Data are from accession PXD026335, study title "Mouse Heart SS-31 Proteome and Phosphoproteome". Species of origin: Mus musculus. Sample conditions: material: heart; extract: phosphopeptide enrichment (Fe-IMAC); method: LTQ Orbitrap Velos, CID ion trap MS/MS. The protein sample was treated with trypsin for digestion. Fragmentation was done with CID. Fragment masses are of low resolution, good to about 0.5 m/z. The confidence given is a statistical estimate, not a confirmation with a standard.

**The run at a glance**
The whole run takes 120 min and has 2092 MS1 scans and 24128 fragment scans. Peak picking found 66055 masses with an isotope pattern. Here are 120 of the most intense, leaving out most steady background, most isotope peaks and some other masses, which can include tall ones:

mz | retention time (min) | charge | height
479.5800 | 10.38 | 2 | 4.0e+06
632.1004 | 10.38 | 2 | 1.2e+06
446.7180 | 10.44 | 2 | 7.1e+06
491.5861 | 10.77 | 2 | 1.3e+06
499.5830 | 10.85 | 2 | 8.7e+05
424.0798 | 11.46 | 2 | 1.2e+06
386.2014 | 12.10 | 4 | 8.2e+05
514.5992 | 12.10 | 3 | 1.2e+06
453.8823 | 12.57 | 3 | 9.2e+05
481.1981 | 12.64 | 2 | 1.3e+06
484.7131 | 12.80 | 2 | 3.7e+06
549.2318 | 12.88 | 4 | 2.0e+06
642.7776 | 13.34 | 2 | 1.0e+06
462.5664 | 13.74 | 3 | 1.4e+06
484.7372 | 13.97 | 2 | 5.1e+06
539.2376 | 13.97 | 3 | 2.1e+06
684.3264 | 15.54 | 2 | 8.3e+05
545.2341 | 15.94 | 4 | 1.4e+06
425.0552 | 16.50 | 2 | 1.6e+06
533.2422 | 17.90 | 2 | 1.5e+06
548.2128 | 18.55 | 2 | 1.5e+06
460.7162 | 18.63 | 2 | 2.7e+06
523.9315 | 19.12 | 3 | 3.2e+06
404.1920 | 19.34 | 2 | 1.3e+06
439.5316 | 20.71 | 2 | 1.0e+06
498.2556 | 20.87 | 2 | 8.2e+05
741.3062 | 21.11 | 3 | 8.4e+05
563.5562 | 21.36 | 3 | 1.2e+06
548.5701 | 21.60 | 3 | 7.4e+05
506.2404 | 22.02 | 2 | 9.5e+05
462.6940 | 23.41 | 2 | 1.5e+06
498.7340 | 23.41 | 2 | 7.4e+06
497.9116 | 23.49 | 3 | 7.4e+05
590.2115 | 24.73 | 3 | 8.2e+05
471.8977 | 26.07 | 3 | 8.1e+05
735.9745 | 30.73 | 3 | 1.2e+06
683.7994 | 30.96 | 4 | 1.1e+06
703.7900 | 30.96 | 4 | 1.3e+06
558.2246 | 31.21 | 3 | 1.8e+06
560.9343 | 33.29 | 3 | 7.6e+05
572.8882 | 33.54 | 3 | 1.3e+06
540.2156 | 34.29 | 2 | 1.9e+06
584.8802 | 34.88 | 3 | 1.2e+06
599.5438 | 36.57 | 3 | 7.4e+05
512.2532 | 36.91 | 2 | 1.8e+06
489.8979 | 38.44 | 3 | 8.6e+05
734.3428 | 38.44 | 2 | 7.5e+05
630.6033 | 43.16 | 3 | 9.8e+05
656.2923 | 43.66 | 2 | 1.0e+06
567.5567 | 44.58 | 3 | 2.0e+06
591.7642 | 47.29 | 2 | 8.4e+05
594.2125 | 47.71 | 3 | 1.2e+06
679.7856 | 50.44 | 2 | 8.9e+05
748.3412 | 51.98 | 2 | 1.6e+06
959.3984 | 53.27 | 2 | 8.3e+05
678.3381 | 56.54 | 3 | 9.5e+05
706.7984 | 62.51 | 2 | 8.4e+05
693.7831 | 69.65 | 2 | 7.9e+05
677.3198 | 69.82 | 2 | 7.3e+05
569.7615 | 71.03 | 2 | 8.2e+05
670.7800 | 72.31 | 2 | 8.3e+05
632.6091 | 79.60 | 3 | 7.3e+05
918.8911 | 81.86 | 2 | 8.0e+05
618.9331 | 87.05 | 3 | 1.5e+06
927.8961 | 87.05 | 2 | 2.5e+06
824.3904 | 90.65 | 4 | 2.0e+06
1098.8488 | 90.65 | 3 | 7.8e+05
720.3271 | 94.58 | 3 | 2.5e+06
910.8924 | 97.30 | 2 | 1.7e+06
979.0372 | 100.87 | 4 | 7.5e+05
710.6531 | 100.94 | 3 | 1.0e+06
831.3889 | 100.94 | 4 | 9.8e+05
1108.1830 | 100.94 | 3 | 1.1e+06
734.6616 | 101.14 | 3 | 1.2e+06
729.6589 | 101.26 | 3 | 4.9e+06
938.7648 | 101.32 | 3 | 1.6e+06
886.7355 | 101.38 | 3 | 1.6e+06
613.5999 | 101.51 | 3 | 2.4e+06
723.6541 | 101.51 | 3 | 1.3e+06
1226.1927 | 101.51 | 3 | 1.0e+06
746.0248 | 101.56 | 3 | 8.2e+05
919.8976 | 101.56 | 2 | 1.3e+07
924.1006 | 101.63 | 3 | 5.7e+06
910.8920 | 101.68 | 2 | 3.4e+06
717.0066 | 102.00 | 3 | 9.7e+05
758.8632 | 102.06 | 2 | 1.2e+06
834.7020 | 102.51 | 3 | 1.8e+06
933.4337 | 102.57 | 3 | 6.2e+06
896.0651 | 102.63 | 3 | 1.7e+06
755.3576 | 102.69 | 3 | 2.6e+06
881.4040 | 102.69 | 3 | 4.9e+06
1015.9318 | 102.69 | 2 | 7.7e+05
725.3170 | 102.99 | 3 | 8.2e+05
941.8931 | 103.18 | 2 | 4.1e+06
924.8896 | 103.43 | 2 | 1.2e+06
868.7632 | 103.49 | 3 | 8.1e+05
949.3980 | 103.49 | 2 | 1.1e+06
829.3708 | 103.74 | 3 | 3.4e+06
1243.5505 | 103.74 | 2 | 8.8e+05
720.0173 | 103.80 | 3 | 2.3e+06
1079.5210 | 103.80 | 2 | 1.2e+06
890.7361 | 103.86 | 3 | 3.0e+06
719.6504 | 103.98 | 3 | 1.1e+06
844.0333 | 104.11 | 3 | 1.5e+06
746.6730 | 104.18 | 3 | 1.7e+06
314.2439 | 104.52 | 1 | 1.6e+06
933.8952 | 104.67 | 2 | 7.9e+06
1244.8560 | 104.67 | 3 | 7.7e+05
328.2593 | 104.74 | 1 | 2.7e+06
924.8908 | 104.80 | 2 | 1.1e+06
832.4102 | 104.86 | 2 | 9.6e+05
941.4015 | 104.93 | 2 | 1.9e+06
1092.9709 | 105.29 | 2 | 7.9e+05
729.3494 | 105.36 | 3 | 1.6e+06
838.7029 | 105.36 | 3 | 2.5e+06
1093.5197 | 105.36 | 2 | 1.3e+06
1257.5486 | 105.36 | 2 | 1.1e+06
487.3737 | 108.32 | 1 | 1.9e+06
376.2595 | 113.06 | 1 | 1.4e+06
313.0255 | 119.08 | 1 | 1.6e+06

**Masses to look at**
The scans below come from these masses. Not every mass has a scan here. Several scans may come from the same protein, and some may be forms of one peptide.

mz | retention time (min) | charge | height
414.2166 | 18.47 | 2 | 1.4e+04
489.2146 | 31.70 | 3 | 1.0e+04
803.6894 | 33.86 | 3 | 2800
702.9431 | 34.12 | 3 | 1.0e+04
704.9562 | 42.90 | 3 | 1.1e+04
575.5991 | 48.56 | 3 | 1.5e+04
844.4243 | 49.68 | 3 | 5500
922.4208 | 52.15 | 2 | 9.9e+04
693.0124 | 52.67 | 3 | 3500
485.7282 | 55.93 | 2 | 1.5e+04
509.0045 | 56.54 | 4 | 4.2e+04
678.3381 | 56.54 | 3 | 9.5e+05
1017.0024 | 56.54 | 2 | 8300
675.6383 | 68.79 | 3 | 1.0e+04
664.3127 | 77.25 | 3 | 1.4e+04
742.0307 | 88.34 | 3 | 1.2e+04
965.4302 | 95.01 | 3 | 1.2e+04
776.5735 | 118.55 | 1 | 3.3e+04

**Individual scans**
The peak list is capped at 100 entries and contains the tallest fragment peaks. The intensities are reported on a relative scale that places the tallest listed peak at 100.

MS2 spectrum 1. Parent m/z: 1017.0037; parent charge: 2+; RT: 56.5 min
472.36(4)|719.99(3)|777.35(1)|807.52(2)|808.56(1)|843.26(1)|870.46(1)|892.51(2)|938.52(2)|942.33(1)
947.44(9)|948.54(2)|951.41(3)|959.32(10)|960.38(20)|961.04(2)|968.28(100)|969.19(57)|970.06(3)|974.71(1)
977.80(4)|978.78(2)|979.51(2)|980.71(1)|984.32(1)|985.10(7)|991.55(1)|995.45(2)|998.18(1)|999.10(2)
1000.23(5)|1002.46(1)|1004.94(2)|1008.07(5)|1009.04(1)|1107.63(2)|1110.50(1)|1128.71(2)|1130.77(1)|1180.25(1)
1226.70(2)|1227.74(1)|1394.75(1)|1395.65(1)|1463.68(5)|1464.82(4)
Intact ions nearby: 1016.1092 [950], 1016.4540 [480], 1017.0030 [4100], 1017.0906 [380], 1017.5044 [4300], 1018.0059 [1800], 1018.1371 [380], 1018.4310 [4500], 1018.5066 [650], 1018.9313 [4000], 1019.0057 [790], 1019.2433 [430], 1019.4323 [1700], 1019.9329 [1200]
First choice: LHVVENDFVGRQS(+79.97)PVTR (confidence 90%)
From: Plakophilin-2 (Pkp2, Q9CQ73)
Fragment assignments: 472.36 = y4+, 960.38 = y16++, 968.28 = precursor-H3PO4++, 1008.07 = precursor-H2O++, 1128.71 = y10-H3PO4+, 1463.68 = b13-H3PO4+, 1464.82 = b13-H3PO4+ isotope

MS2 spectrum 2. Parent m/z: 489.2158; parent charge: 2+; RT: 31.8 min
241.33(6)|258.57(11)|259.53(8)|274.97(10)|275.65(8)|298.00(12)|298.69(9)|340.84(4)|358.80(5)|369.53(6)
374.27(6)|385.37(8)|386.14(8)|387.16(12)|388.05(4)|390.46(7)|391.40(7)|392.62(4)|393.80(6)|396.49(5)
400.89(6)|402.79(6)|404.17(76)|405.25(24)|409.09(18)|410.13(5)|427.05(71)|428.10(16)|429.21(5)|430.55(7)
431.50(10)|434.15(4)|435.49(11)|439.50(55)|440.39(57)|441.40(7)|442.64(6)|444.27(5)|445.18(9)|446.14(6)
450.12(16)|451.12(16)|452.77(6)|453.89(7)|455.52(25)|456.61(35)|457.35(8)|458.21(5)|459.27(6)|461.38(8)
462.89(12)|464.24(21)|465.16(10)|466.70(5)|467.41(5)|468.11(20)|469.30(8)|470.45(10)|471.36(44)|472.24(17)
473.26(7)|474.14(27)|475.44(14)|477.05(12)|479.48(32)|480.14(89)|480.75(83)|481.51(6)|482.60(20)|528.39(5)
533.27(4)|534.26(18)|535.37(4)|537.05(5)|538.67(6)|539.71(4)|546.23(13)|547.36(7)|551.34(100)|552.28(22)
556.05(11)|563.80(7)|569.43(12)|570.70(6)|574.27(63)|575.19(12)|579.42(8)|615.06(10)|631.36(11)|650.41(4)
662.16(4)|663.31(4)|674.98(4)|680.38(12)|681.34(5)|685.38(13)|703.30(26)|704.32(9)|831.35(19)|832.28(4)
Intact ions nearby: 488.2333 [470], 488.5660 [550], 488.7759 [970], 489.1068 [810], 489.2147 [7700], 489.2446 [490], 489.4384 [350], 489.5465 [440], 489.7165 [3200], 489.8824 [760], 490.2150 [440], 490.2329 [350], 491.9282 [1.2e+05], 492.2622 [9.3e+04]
First choice: (-17.03)-QGEEFEQK (confidence 95%)
From: Adenylate kinase isoenzyme 1 (Ak1, Q9R0Y5)
Fragment assignments: 298.00 = b3+, 404.17 = y3+, 409.09 = b4-H2O+, 427.05 = b4+, 428.10 = b4+ isotope, 480.14 = precursor-H2O++, 533.27 = y4-H2O+, 534.26 = y4-NH3+, 535.37 = y4-NH3+ isotope, 551.34 = y4+, 552.28 = y4+ isotope, 574.27 = b5+, 575.19 = b5+ isotope, 663.31 = y5-NH3+, 680.38 = y5+, 681.34 = y5+ isotope, 703.30 = b6+, 704.32 = b6+ isotope, 831.35 = b7+, 832.28 = b7+ isotope

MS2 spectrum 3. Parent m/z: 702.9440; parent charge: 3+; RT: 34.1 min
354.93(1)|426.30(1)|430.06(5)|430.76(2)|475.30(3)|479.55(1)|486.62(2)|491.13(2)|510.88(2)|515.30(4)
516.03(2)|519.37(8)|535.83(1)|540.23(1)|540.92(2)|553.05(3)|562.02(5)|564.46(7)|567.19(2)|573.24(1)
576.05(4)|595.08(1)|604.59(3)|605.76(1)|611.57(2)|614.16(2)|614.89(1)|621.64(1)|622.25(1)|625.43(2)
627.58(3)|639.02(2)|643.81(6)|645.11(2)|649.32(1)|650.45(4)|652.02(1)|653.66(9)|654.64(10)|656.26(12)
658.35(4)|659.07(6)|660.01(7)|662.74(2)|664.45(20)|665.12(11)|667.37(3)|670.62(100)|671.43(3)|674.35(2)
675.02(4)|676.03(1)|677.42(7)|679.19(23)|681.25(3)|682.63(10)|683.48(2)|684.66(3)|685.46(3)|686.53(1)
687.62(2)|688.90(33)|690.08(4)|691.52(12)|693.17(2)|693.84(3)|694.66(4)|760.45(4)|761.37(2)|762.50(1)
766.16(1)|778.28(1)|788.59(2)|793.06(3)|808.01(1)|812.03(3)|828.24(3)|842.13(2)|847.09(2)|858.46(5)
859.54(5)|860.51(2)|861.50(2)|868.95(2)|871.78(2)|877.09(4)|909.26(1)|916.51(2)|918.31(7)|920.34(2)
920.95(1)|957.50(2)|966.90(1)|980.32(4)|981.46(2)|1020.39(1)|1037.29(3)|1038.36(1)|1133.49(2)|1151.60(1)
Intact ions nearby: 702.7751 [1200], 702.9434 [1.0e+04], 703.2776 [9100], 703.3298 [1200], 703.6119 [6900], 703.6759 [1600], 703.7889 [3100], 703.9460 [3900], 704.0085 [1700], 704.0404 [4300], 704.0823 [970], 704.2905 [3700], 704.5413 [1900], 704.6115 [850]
First choice: S(+79.97)GS(+79.97)SQNGRSERSHM(+15.99)PGTR (confidence 70%) / S(+79.97)GSS(+79.97)QNGRSERSHM(+15.99)PGTR (confidence 10%) / SGS(+79.97)S(+79.97)QNGRSERSHM(+15.99)PGTR (confidence 5%)
From: Fasciculation and elongation protein zeta 2 (Fez2, D3Z6D5)
Fragment assignments (best match): 653.66 = b11++, 656.26 = y11-H2O++, 665.12 = y11++, 670.62 = precursor-H3PO4+++, 693.84 = y12++, 858.46 = y15++

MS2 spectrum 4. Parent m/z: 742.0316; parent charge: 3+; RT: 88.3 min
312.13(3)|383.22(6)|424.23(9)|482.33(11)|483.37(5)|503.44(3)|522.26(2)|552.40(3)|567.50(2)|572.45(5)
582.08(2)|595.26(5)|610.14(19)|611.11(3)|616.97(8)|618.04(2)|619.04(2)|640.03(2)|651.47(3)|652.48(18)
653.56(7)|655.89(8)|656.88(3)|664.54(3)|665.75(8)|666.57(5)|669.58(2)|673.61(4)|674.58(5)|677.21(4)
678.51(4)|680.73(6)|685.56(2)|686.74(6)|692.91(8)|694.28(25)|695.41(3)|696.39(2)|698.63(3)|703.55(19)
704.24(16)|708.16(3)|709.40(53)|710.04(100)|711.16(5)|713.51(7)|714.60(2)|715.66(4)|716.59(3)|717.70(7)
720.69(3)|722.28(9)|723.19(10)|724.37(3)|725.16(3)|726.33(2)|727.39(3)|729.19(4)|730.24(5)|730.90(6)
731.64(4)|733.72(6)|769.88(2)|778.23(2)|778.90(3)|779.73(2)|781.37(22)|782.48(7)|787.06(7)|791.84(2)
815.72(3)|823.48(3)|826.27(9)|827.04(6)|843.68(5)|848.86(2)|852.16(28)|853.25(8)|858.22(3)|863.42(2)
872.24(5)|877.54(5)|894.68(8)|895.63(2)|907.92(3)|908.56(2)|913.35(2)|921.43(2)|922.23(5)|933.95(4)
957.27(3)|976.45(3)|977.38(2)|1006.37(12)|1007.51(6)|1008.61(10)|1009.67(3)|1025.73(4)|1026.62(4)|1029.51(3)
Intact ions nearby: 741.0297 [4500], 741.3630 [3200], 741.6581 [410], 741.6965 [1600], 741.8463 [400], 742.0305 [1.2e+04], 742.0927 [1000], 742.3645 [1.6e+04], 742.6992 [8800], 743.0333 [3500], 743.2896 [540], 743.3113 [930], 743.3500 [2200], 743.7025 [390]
First choice: no reliable match

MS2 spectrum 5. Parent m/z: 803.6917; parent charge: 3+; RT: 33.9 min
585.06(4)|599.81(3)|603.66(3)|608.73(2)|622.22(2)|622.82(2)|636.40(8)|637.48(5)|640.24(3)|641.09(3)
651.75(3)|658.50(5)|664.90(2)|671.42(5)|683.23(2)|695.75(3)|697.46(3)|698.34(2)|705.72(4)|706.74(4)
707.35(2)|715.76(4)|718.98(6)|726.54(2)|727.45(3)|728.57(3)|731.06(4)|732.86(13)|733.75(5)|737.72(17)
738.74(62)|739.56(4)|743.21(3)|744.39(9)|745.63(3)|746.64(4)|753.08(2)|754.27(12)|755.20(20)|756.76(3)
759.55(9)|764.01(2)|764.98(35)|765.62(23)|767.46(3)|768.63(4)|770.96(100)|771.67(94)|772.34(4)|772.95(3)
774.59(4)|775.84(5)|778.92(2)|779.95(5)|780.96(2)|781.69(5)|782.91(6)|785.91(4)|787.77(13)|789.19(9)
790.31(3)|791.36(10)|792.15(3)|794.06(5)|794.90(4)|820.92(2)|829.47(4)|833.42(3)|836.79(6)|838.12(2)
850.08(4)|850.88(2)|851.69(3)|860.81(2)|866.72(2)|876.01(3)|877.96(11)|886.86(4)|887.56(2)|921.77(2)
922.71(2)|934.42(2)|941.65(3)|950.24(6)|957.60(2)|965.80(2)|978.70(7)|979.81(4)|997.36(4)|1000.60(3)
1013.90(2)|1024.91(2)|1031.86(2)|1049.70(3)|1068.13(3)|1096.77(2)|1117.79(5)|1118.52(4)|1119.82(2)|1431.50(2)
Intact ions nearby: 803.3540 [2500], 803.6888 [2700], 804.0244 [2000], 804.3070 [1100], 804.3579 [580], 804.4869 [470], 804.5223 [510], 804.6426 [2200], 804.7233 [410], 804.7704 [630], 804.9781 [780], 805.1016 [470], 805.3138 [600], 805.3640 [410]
First choice: S(+79.97)HS(+79.97)RQASTDAGTAGALTPQHVR picked at isotope +1 (confidence 40%) / S(+79.97)HSRQAST(+79.97)DAGTAGALTPQHVR picked at isotope +1 (confidence 10%) / S(+79.97)HSRQAS(+79.97)TDAGTAGALTPQHVR picked at isotope +1 (confidence 10%) / SHS(+79.97)RQAST(+79.97)DAGTAGALTPQHVR picked at isotope +1 (confidence 10%)
From: Transcriptional coactivator YAP1 (Yap1, P46938), if the peptide is right
Fragment assignments (best match): 636.40 = y5+, 731.06 = b15-H3PO4++, 737.72 = y6+, 744.39 = b14++, 770.96 = precursor-H3PO4+++, 787.77 = b16-H3PO4++, 791.36 = y16++, 838.12 = b17-H3PO4++, 877.96 = b17-H2O++, 921.77 = y8+, 922.71 = y8+ isotope, 978.70 = y9+, 979.81 = y9+ isotope, 1049.70 = y10+

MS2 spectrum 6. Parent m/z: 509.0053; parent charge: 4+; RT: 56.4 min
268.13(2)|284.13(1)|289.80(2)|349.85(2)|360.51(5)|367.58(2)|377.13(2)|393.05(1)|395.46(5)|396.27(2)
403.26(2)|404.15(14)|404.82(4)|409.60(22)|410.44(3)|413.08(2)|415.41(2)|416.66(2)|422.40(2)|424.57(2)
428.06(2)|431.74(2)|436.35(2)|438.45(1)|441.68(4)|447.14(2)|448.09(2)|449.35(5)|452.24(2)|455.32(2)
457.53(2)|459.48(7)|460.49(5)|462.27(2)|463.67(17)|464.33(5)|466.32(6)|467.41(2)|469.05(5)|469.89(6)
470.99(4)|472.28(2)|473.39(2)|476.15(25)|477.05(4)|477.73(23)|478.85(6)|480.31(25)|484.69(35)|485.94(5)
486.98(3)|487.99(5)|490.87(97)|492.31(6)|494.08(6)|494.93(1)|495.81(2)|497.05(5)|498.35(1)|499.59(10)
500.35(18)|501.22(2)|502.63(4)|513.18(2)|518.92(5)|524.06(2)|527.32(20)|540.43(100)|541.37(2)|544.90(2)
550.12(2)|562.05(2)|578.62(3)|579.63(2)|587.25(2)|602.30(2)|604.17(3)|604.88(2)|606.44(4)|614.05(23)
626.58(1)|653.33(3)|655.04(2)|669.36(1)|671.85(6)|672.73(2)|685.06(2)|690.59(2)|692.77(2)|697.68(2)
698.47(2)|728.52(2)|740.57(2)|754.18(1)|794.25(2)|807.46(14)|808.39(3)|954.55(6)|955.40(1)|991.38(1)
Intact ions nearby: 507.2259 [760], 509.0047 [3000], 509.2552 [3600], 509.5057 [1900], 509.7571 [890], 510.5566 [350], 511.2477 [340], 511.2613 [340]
First choice: LHVVENDFVGRQS(+79.97)PVTR (confidence 98%)
From: Plakophilin-2 (Pkp2, Q9CQ73)
Fragment assignments: 404.15 = b7++ or y10-NH3+++, 409.60 = y10+++, 449.35 = b4+, 477.73 = b8++, 484.69 = precursor-H3PO4++++, 490.87 = y8++, 527.32 = b9++, 540.43 = y9++, 614.05 = y10++, 728.52 = y12++, 807.46 = b7+, 808.39 = b7+ isotope, 954.55 = b8+, 955.40 = b8+ isotope

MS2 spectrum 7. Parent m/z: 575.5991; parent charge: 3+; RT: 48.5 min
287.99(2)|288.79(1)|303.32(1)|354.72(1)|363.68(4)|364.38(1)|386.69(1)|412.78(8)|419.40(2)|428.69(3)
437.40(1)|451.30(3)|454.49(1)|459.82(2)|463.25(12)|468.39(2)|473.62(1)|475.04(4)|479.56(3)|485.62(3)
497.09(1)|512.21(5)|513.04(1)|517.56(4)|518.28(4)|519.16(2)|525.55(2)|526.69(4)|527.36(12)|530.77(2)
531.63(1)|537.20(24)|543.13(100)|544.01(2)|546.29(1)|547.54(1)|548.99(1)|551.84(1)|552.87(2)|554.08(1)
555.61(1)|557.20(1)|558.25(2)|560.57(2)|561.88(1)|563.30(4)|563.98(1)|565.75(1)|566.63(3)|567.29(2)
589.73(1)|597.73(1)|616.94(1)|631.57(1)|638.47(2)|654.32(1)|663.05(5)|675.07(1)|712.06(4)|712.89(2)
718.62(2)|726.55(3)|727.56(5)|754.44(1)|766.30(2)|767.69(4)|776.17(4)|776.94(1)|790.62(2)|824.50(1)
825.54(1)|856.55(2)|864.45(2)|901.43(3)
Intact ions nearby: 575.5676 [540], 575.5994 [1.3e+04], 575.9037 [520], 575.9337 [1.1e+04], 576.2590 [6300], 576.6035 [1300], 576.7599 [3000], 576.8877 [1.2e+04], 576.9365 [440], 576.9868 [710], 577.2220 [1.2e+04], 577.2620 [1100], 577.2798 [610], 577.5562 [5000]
First choice: (+42.01)-MEFGKHEPGSS(+79.97)LKR (confidence 60%) / (+42.01)-MEFGKHEPGS(+79.97)SLKR (confidence 40%)
From: Isoform 4 of Muscular LMNA-interacting protein (Mlip, Q5FW52-4) (or a close relative)
Fragment assignments (best match): 363.68 = y7-H3PO4++, 412.78 = y7++, 451.30 = b7++, 537.20 = y9-NH3++ or y9-H2O++, 543.13 = precursor-H3PO4+++, 638.47 = y11++, 901.43 = b7+

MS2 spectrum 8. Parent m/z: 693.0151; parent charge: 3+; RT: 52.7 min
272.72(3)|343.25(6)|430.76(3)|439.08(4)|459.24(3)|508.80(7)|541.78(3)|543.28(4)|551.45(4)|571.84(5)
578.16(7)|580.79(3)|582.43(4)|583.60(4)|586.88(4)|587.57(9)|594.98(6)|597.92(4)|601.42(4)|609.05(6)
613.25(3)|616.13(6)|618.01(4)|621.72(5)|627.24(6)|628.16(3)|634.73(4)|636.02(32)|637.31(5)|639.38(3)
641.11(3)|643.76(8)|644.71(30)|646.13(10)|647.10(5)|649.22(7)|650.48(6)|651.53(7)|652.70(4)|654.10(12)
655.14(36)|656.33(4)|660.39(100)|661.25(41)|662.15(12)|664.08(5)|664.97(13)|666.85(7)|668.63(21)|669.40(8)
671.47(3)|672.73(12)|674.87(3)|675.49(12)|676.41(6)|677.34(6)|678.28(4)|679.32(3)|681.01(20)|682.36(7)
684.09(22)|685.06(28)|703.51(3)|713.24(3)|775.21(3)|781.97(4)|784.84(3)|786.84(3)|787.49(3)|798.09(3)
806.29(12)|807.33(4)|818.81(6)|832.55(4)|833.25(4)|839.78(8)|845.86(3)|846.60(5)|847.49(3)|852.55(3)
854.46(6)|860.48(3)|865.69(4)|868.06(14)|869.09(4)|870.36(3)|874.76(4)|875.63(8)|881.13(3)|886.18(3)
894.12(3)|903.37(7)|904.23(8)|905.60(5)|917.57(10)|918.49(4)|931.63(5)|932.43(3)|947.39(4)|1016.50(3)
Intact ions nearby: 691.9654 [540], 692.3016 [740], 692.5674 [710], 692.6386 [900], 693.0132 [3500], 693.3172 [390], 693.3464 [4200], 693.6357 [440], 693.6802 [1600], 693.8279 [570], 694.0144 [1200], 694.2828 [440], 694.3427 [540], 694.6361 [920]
First choice: APAAQPPAAAAPSAVGS(+79.97)PAAAPR (confidence 90%)
From: Coiled-coil-helix-coiled-coil-helix domain-containing protein 2 (Chchd2, Q9D1L0)
Fragment assignments: 343.25 = y3+, 582.43 = y6+, 636.02 = b15++, 660.39 = precursor-H3PO4+++, 664.97 = b16++, 806.29 = y8+, 868.06 = b20++, 917.57 = b11+, 918.49 = b11+ isotope

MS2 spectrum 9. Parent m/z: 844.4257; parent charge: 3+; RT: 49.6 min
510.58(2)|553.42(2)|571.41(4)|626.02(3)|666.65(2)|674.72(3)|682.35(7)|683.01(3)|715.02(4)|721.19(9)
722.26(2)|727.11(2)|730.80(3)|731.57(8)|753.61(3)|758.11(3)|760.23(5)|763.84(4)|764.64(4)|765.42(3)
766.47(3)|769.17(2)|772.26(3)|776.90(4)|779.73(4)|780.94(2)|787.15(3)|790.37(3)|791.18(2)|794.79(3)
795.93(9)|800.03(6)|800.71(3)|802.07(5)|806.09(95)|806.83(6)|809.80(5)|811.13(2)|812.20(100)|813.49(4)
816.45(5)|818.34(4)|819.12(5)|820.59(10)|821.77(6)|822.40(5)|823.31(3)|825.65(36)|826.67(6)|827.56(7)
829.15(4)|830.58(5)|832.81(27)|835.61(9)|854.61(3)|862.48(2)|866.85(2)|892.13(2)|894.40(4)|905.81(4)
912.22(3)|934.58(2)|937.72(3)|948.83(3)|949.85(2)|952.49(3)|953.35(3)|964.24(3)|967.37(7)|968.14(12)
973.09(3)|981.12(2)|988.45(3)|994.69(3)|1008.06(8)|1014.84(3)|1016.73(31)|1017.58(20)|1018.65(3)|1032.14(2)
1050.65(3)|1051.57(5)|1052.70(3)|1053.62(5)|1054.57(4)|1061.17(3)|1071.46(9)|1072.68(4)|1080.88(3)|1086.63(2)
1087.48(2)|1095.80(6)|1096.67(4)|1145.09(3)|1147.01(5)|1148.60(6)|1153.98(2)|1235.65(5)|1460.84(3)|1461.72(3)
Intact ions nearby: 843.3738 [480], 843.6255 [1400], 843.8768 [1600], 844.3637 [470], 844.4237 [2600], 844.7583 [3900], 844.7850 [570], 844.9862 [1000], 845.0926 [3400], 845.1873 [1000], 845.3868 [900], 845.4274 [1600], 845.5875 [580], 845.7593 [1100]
First choice: ELEKPMQSKPQSPVIQATAGS(+79.97)PK (confidence 80%) / ELEKPMQSKPQSPVIQAT(+79.97)AGSPK (confidence 15%)
From: Brefeldin A-inhibited guanine nucleotide-exchange protein 2 (Arfgef2, A2A5R2)
Fragment assignments (best match): 721.19 = y20+++, 812.20 = precursor-H3PO4+++, 952.49 = y9+, 968.14 = y18++, 1016.73 = y19++, 1051.57 = y10+, 1052.70 = y10+ isotope, 1071.46 = b9+, 1148.60 = y11+, 1235.65 = y12+, 1460.84 = y14+

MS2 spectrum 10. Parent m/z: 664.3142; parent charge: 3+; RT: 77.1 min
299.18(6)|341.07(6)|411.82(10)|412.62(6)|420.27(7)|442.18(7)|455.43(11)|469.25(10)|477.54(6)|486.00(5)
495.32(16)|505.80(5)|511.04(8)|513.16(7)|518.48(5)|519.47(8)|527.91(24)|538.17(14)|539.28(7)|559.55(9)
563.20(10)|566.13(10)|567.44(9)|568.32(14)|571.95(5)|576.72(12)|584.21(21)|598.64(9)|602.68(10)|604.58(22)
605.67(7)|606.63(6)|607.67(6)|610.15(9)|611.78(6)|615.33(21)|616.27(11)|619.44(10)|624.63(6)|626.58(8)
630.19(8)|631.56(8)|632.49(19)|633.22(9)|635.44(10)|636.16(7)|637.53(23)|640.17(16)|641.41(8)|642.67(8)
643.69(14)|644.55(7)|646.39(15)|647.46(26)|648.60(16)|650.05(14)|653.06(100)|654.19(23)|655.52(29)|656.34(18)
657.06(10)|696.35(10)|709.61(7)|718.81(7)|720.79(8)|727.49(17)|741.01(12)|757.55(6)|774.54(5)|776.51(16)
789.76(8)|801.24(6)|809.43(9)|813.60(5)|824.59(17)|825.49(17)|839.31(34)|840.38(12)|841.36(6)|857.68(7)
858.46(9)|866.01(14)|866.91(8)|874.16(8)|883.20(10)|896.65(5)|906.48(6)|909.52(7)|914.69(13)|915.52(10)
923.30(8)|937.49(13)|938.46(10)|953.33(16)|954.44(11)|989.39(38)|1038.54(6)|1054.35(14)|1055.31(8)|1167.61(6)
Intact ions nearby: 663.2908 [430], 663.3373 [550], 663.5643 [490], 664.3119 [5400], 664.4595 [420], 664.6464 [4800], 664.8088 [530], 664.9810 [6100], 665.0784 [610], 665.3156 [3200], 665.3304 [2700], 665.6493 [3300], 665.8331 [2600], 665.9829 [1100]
First choice: YLT(+79.97)VGNET(+79.97)LLRTEPPK (confidence 20%) / Y(+79.97)LT(+79.97)VGNETLLRTEPPK (confidence 5%)
From: MHC nonclassical class I Thy19.4 gene (H-2 d haplotype) (Q31204), if the peptide is right
Fragment assignments (best match): 341.07 = y3+, 477.54 = y8++, 630.19 = b6-H3PO4+, 632.49 = y10++, 727.49 = y6+, 839.31 = b7-H2O+, 874.16 = b15-H3PO4++ or b14++, 1038.54 = b8+

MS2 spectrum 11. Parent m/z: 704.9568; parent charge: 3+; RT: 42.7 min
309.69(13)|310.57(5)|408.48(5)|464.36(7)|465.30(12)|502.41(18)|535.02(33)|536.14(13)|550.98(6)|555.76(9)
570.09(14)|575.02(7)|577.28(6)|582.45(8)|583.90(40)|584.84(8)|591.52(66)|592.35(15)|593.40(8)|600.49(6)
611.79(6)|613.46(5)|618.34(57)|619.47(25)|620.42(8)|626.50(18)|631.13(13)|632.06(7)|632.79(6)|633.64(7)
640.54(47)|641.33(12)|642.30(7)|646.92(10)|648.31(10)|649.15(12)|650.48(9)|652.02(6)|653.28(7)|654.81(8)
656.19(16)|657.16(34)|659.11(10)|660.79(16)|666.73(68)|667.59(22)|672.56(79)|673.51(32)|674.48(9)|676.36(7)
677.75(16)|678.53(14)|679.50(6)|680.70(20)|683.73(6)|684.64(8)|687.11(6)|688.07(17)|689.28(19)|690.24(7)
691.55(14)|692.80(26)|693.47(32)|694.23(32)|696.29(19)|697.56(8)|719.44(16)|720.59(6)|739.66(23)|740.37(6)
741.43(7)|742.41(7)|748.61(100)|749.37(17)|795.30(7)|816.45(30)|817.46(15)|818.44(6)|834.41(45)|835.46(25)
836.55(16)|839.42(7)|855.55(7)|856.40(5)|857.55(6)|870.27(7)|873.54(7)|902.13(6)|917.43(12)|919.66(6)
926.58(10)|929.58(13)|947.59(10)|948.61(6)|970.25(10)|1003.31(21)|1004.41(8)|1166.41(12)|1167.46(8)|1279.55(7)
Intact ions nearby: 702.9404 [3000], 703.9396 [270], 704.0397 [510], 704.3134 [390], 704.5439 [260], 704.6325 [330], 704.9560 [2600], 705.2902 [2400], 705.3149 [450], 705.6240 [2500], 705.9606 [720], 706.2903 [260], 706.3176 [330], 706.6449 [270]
First choice: RGSGS(+79.97)SEDM(+15.99)YLDTPTSASR (confidence 40%) / RGS(+79.97)GSSEDM(+15.99)YLDTPTSASR (confidence 35%) / RGSGSS(+79.97)EDM(+15.99)YLDTPTSASR (confidence 25%)
From: Protein phosphatase 1 regulatory subunit 3A (Ppp1r3a, Q99MR9)
Fragment assignments (best match): 309.69 = y6++, 502.41 = b9++, 535.02 = b10-H3PO4++, 555.76 = y10++, 583.90 = b10++, 591.52 = b11-H3PO4++, 618.34 = y6+, 619.47 = y6+ isotope, 640.54 = b11++, 672.56 = precursor-H3PO4+++, 687.11 = y12++, 719.44 = y7+, 720.59 = y7+ isotope, 741.43 = b7+, 748.61 = b13++, 816.45 = y8-H2O+, 817.46 = y8-H2O+ isotope, 834.41 = y8+, 835.46 = y8+ isotope, 917.43 = b17-H2O++, 926.58 = b17++, 947.59 = y9+, 948.61 = y9+ isotope, 1003.31 = b9+, 1004.41 = b9+ isotope, 1166.41 = b10+, 1167.46 = b10+ isotope, 1279.55 = b11+

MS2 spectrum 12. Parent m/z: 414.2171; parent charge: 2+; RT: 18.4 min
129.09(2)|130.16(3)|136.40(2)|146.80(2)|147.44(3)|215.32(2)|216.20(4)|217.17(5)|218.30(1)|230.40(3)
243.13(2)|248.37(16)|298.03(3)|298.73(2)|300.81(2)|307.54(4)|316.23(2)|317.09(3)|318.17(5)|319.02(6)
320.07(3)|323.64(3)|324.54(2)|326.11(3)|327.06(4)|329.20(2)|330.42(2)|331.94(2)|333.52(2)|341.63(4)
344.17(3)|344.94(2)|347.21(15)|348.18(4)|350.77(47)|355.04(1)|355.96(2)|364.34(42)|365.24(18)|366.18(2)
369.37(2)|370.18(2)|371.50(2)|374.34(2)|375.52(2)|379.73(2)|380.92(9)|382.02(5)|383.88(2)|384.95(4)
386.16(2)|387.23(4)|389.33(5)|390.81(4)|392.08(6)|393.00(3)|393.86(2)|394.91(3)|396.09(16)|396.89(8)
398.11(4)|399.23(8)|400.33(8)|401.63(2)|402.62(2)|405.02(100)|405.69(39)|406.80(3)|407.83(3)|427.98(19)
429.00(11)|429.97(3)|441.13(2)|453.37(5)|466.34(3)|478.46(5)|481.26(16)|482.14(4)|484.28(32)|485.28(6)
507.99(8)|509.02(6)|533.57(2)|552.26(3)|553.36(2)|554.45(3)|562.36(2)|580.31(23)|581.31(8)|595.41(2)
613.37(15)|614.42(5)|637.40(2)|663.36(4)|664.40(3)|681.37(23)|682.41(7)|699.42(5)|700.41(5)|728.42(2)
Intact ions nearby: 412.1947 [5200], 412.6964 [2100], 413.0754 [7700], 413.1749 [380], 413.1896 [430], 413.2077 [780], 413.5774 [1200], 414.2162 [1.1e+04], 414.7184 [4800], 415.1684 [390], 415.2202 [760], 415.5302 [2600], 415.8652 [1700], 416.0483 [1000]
First choice: EHEAITK (confidence 30%) / (+27.99)-EHTIATK (confidence 25%)
Fragment assignments (best match): 130.16 = y1-NH3+, 248.37 = y2+, 396.09 = b3+, 405.02 = precursor-H2O++, 580.31 = b5+, 581.31 = b5+ isotope, 663.36 = b6-H2O+, 681.37 = b6+, 682.41 = b6+ isotope

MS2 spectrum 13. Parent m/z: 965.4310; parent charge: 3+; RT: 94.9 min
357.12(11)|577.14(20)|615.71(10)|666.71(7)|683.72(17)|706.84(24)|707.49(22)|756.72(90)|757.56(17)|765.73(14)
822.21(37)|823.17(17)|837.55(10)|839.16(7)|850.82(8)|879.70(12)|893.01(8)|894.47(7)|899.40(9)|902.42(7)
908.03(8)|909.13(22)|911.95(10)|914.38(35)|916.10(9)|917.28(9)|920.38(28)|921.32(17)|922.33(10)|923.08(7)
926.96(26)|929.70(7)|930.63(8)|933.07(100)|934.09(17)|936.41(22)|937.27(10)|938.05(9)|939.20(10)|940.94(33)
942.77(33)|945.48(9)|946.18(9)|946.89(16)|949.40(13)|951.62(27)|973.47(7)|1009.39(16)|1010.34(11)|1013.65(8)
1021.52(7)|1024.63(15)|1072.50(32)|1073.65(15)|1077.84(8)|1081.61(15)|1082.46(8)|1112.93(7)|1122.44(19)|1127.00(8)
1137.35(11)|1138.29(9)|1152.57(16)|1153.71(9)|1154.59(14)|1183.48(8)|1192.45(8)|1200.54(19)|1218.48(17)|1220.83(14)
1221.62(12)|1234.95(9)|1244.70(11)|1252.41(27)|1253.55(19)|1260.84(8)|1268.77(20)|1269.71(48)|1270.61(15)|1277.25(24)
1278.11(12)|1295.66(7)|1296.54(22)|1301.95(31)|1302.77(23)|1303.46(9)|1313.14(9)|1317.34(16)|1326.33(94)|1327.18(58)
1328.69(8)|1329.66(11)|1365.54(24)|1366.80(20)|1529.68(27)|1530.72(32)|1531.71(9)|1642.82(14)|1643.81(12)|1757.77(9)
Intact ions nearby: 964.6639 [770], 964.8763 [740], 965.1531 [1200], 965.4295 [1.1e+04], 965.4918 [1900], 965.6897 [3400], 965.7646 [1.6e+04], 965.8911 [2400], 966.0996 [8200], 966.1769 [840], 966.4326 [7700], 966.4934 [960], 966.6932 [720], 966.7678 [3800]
First choice: (-17.03)-QASQFHQYVQETVIDS(+79.97)PEEEELPK (confidence 99%)
From: Xin actin-binding repeat-containing protein 2 (Xirp2, Q4U4S6)
Fragment assignments: 357.12 = y3+, 706.84 = b12-H2O++, 756.72 = b13-H2O++ or b13-NH3++, 765.73 = b13++, 822.21 = b14++, 879.70 = b15++, 911.95 = y15++, 914.38 = b16-H3PO4++, 933.07 = precursor-H3PO4+++, 973.47 = b8+, 1072.50 = b9+, 1073.65 = b9+ isotope, 1137.35 = y9+, 1138.29 = y9+ isotope, 1154.59 = y10-H3PO4+, 1183.48 = b10-NH3+, 1200.54 = b10+, 1220.83 = b21-H3PO4++, 1252.41 = y10+, 1253.55 = y10+ isotope, 1269.71 = b21++, 1277.25 = b22-H3PO4++, 1313.14 = y21++, 1326.33 = b22++, 1329.66 = b11+, 1365.54 = y11+, 1529.68 = b13+, 1530.72 = b13+ isotope, 1642.82 = b14+, 1643.81 = b14+ isotope, 1757.77 = b15+

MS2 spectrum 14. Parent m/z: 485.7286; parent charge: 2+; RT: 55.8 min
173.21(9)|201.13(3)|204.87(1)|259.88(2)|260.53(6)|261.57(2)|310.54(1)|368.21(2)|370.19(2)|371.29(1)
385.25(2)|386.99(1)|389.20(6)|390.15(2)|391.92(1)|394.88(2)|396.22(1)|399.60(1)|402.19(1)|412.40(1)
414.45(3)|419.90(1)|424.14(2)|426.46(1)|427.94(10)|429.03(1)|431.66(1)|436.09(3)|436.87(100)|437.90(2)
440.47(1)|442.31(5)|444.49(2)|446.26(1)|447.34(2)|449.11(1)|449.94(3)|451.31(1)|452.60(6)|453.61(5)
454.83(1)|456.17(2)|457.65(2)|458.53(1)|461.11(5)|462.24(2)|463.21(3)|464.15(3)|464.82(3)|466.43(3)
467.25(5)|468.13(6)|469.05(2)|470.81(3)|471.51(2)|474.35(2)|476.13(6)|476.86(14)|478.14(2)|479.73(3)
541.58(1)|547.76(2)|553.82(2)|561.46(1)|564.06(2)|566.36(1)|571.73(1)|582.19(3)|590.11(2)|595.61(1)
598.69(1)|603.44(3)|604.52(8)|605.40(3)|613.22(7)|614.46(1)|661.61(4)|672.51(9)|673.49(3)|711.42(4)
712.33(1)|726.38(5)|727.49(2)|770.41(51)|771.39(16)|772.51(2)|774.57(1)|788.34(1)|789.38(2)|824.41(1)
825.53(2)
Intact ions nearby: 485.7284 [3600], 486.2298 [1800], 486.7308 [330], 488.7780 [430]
First choice: SLS(+79.97)DVEIK (confidence 60%)
From: Xin actin-binding repeat-containing protein 2 (Xirp2, Q4U4S6), if the peptide is right
Fragment assignments: 173.21 = a2+, 201.13 = b2+, 368.21 = b3+, 385.25 = b4-H3PO4+, 389.20 = y3+, 436.87 = precursor-H3PO4++, 476.86 = precursor-H2O++, 582.19 = b5+, 603.44 = y5+, 613.22 = b6-H3PO4+, 672.51 = y6-H3PO4+, 673.49 = y6-H3PO4+ isotope, 711.42 = b6+, 712.33 = b6+ isotope, 726.38 = b7-H3PO4+, 727.49 = b7-H3PO4+ isotope, 770.41 = y6+, 771.39 = y6+ isotope

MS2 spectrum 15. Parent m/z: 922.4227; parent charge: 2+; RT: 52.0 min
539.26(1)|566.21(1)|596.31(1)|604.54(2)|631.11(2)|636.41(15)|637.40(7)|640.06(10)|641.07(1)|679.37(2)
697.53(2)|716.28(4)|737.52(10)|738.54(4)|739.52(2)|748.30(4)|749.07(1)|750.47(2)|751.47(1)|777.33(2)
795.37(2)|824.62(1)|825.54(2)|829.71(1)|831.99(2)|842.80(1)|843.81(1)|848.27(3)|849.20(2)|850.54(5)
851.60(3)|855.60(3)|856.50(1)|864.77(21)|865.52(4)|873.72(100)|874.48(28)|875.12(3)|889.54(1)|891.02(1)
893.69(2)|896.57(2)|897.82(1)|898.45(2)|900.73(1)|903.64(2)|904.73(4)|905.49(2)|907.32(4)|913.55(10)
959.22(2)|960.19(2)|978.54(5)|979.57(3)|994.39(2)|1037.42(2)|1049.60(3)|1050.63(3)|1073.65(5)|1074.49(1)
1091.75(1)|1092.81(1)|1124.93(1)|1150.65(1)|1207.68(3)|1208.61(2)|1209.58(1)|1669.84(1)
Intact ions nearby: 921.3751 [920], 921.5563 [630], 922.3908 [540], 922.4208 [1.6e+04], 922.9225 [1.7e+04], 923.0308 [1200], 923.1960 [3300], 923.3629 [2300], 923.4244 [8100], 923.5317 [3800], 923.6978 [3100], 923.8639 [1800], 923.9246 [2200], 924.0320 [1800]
First choice: (-17.03)-QAS(+79.97)TDAGTAGALTPQHVR (confidence 70%) / (-17.03)-QAST(+79.97)DAGTAGALTPQHVR (confidence 25%)
From: Transcriptional coactivator YAP1 (Yap1, P46938)
Fragment assignments (best match): 539.26 = b6-H3PO4+, 596.31 = b7-H3PO4+, 604.54 = y12++, 636.41 = y5+, 637.40 = y5+ isotope, 640.06 = y13++, 737.52 = y6+, 738.54 = y6+ isotope, 777.33 = b8-H2O+, 825.54 = b10-H3PO4+, 848.27 = b9-H2O+, 849.20 = b9-H2O+ isotope, 850.54 = y7+, 851.60 = y7+ isotope, 873.72 = precursor-H3PO4++, 903.64 = y8-H2O+, 913.55 = precursor-H2O++, 978.54 = y9+, 979.57 = y9+ isotope, 994.39 = b11+, 1049.60 = y10+, 1050.63 = y10+ isotope

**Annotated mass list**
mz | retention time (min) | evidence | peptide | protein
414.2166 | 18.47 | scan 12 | EHEAITK (only a guess) | -
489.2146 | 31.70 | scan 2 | (-17.03)-QGEEFEQK | Ak1
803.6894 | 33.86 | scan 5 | S(+79.97)HS(+79.97)RQASTDAGTAGALTPQHVR picked at isotope +1 (only a guess) | Yap1, if the peptide is right
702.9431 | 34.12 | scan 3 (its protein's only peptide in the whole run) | S(+79.97)GS(+79.97)SQNGRSERSHM(+15.99)PGTR (site uncertain) | Fez2 (rests on one peptide)
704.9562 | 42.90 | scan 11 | RGSGS(+79.97)SEDM(+15.99)YLDTPTSASR (site uncertain) | Ppp1r3a
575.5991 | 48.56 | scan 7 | (+42.01)-MEFGKHEPGSS(+79.97)LKR (site uncertain) | Mlip (or a close relative)
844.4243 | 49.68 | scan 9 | ELEKPMQSKPQSPVIQATAGS(+79.97)PK (site uncertain) | Arfgef2
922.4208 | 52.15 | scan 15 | (-17.03)-QAS(+79.97)TDAGTAGALTPQHVR (site uncertain) | Yap1
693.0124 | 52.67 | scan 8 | APAAQPPAAAAPSAVGS(+79.97)PAAAPR | Chchd2
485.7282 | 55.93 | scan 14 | SLS(+79.97)DVEIK (uncertain) | Xirp2, if the peptide is right
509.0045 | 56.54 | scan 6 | LHVVENDFVGRQS(+79.97)PVTR | Pkp2
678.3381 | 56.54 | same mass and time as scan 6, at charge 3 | LHVVENDFVGRQS(+79.97)PVTR | Pkp2
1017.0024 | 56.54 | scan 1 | LHVVENDFVGRQS(+79.97)PVTR | Pkp2
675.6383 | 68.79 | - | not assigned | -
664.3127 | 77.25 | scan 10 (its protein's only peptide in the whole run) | YLT(+79.97)VGNET(+79.97)LLRTEPPK (only a guess) | MHC nonclassical class I Thy19.4 gene (H-2 d haplotype) (Q31204), if the peptide is right (rests on one peptide)
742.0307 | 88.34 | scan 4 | not assigned | -
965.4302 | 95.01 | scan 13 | (-17.03)-QASQFHQYVQETVIDS(+79.97)PEEEELPK | Xirp2
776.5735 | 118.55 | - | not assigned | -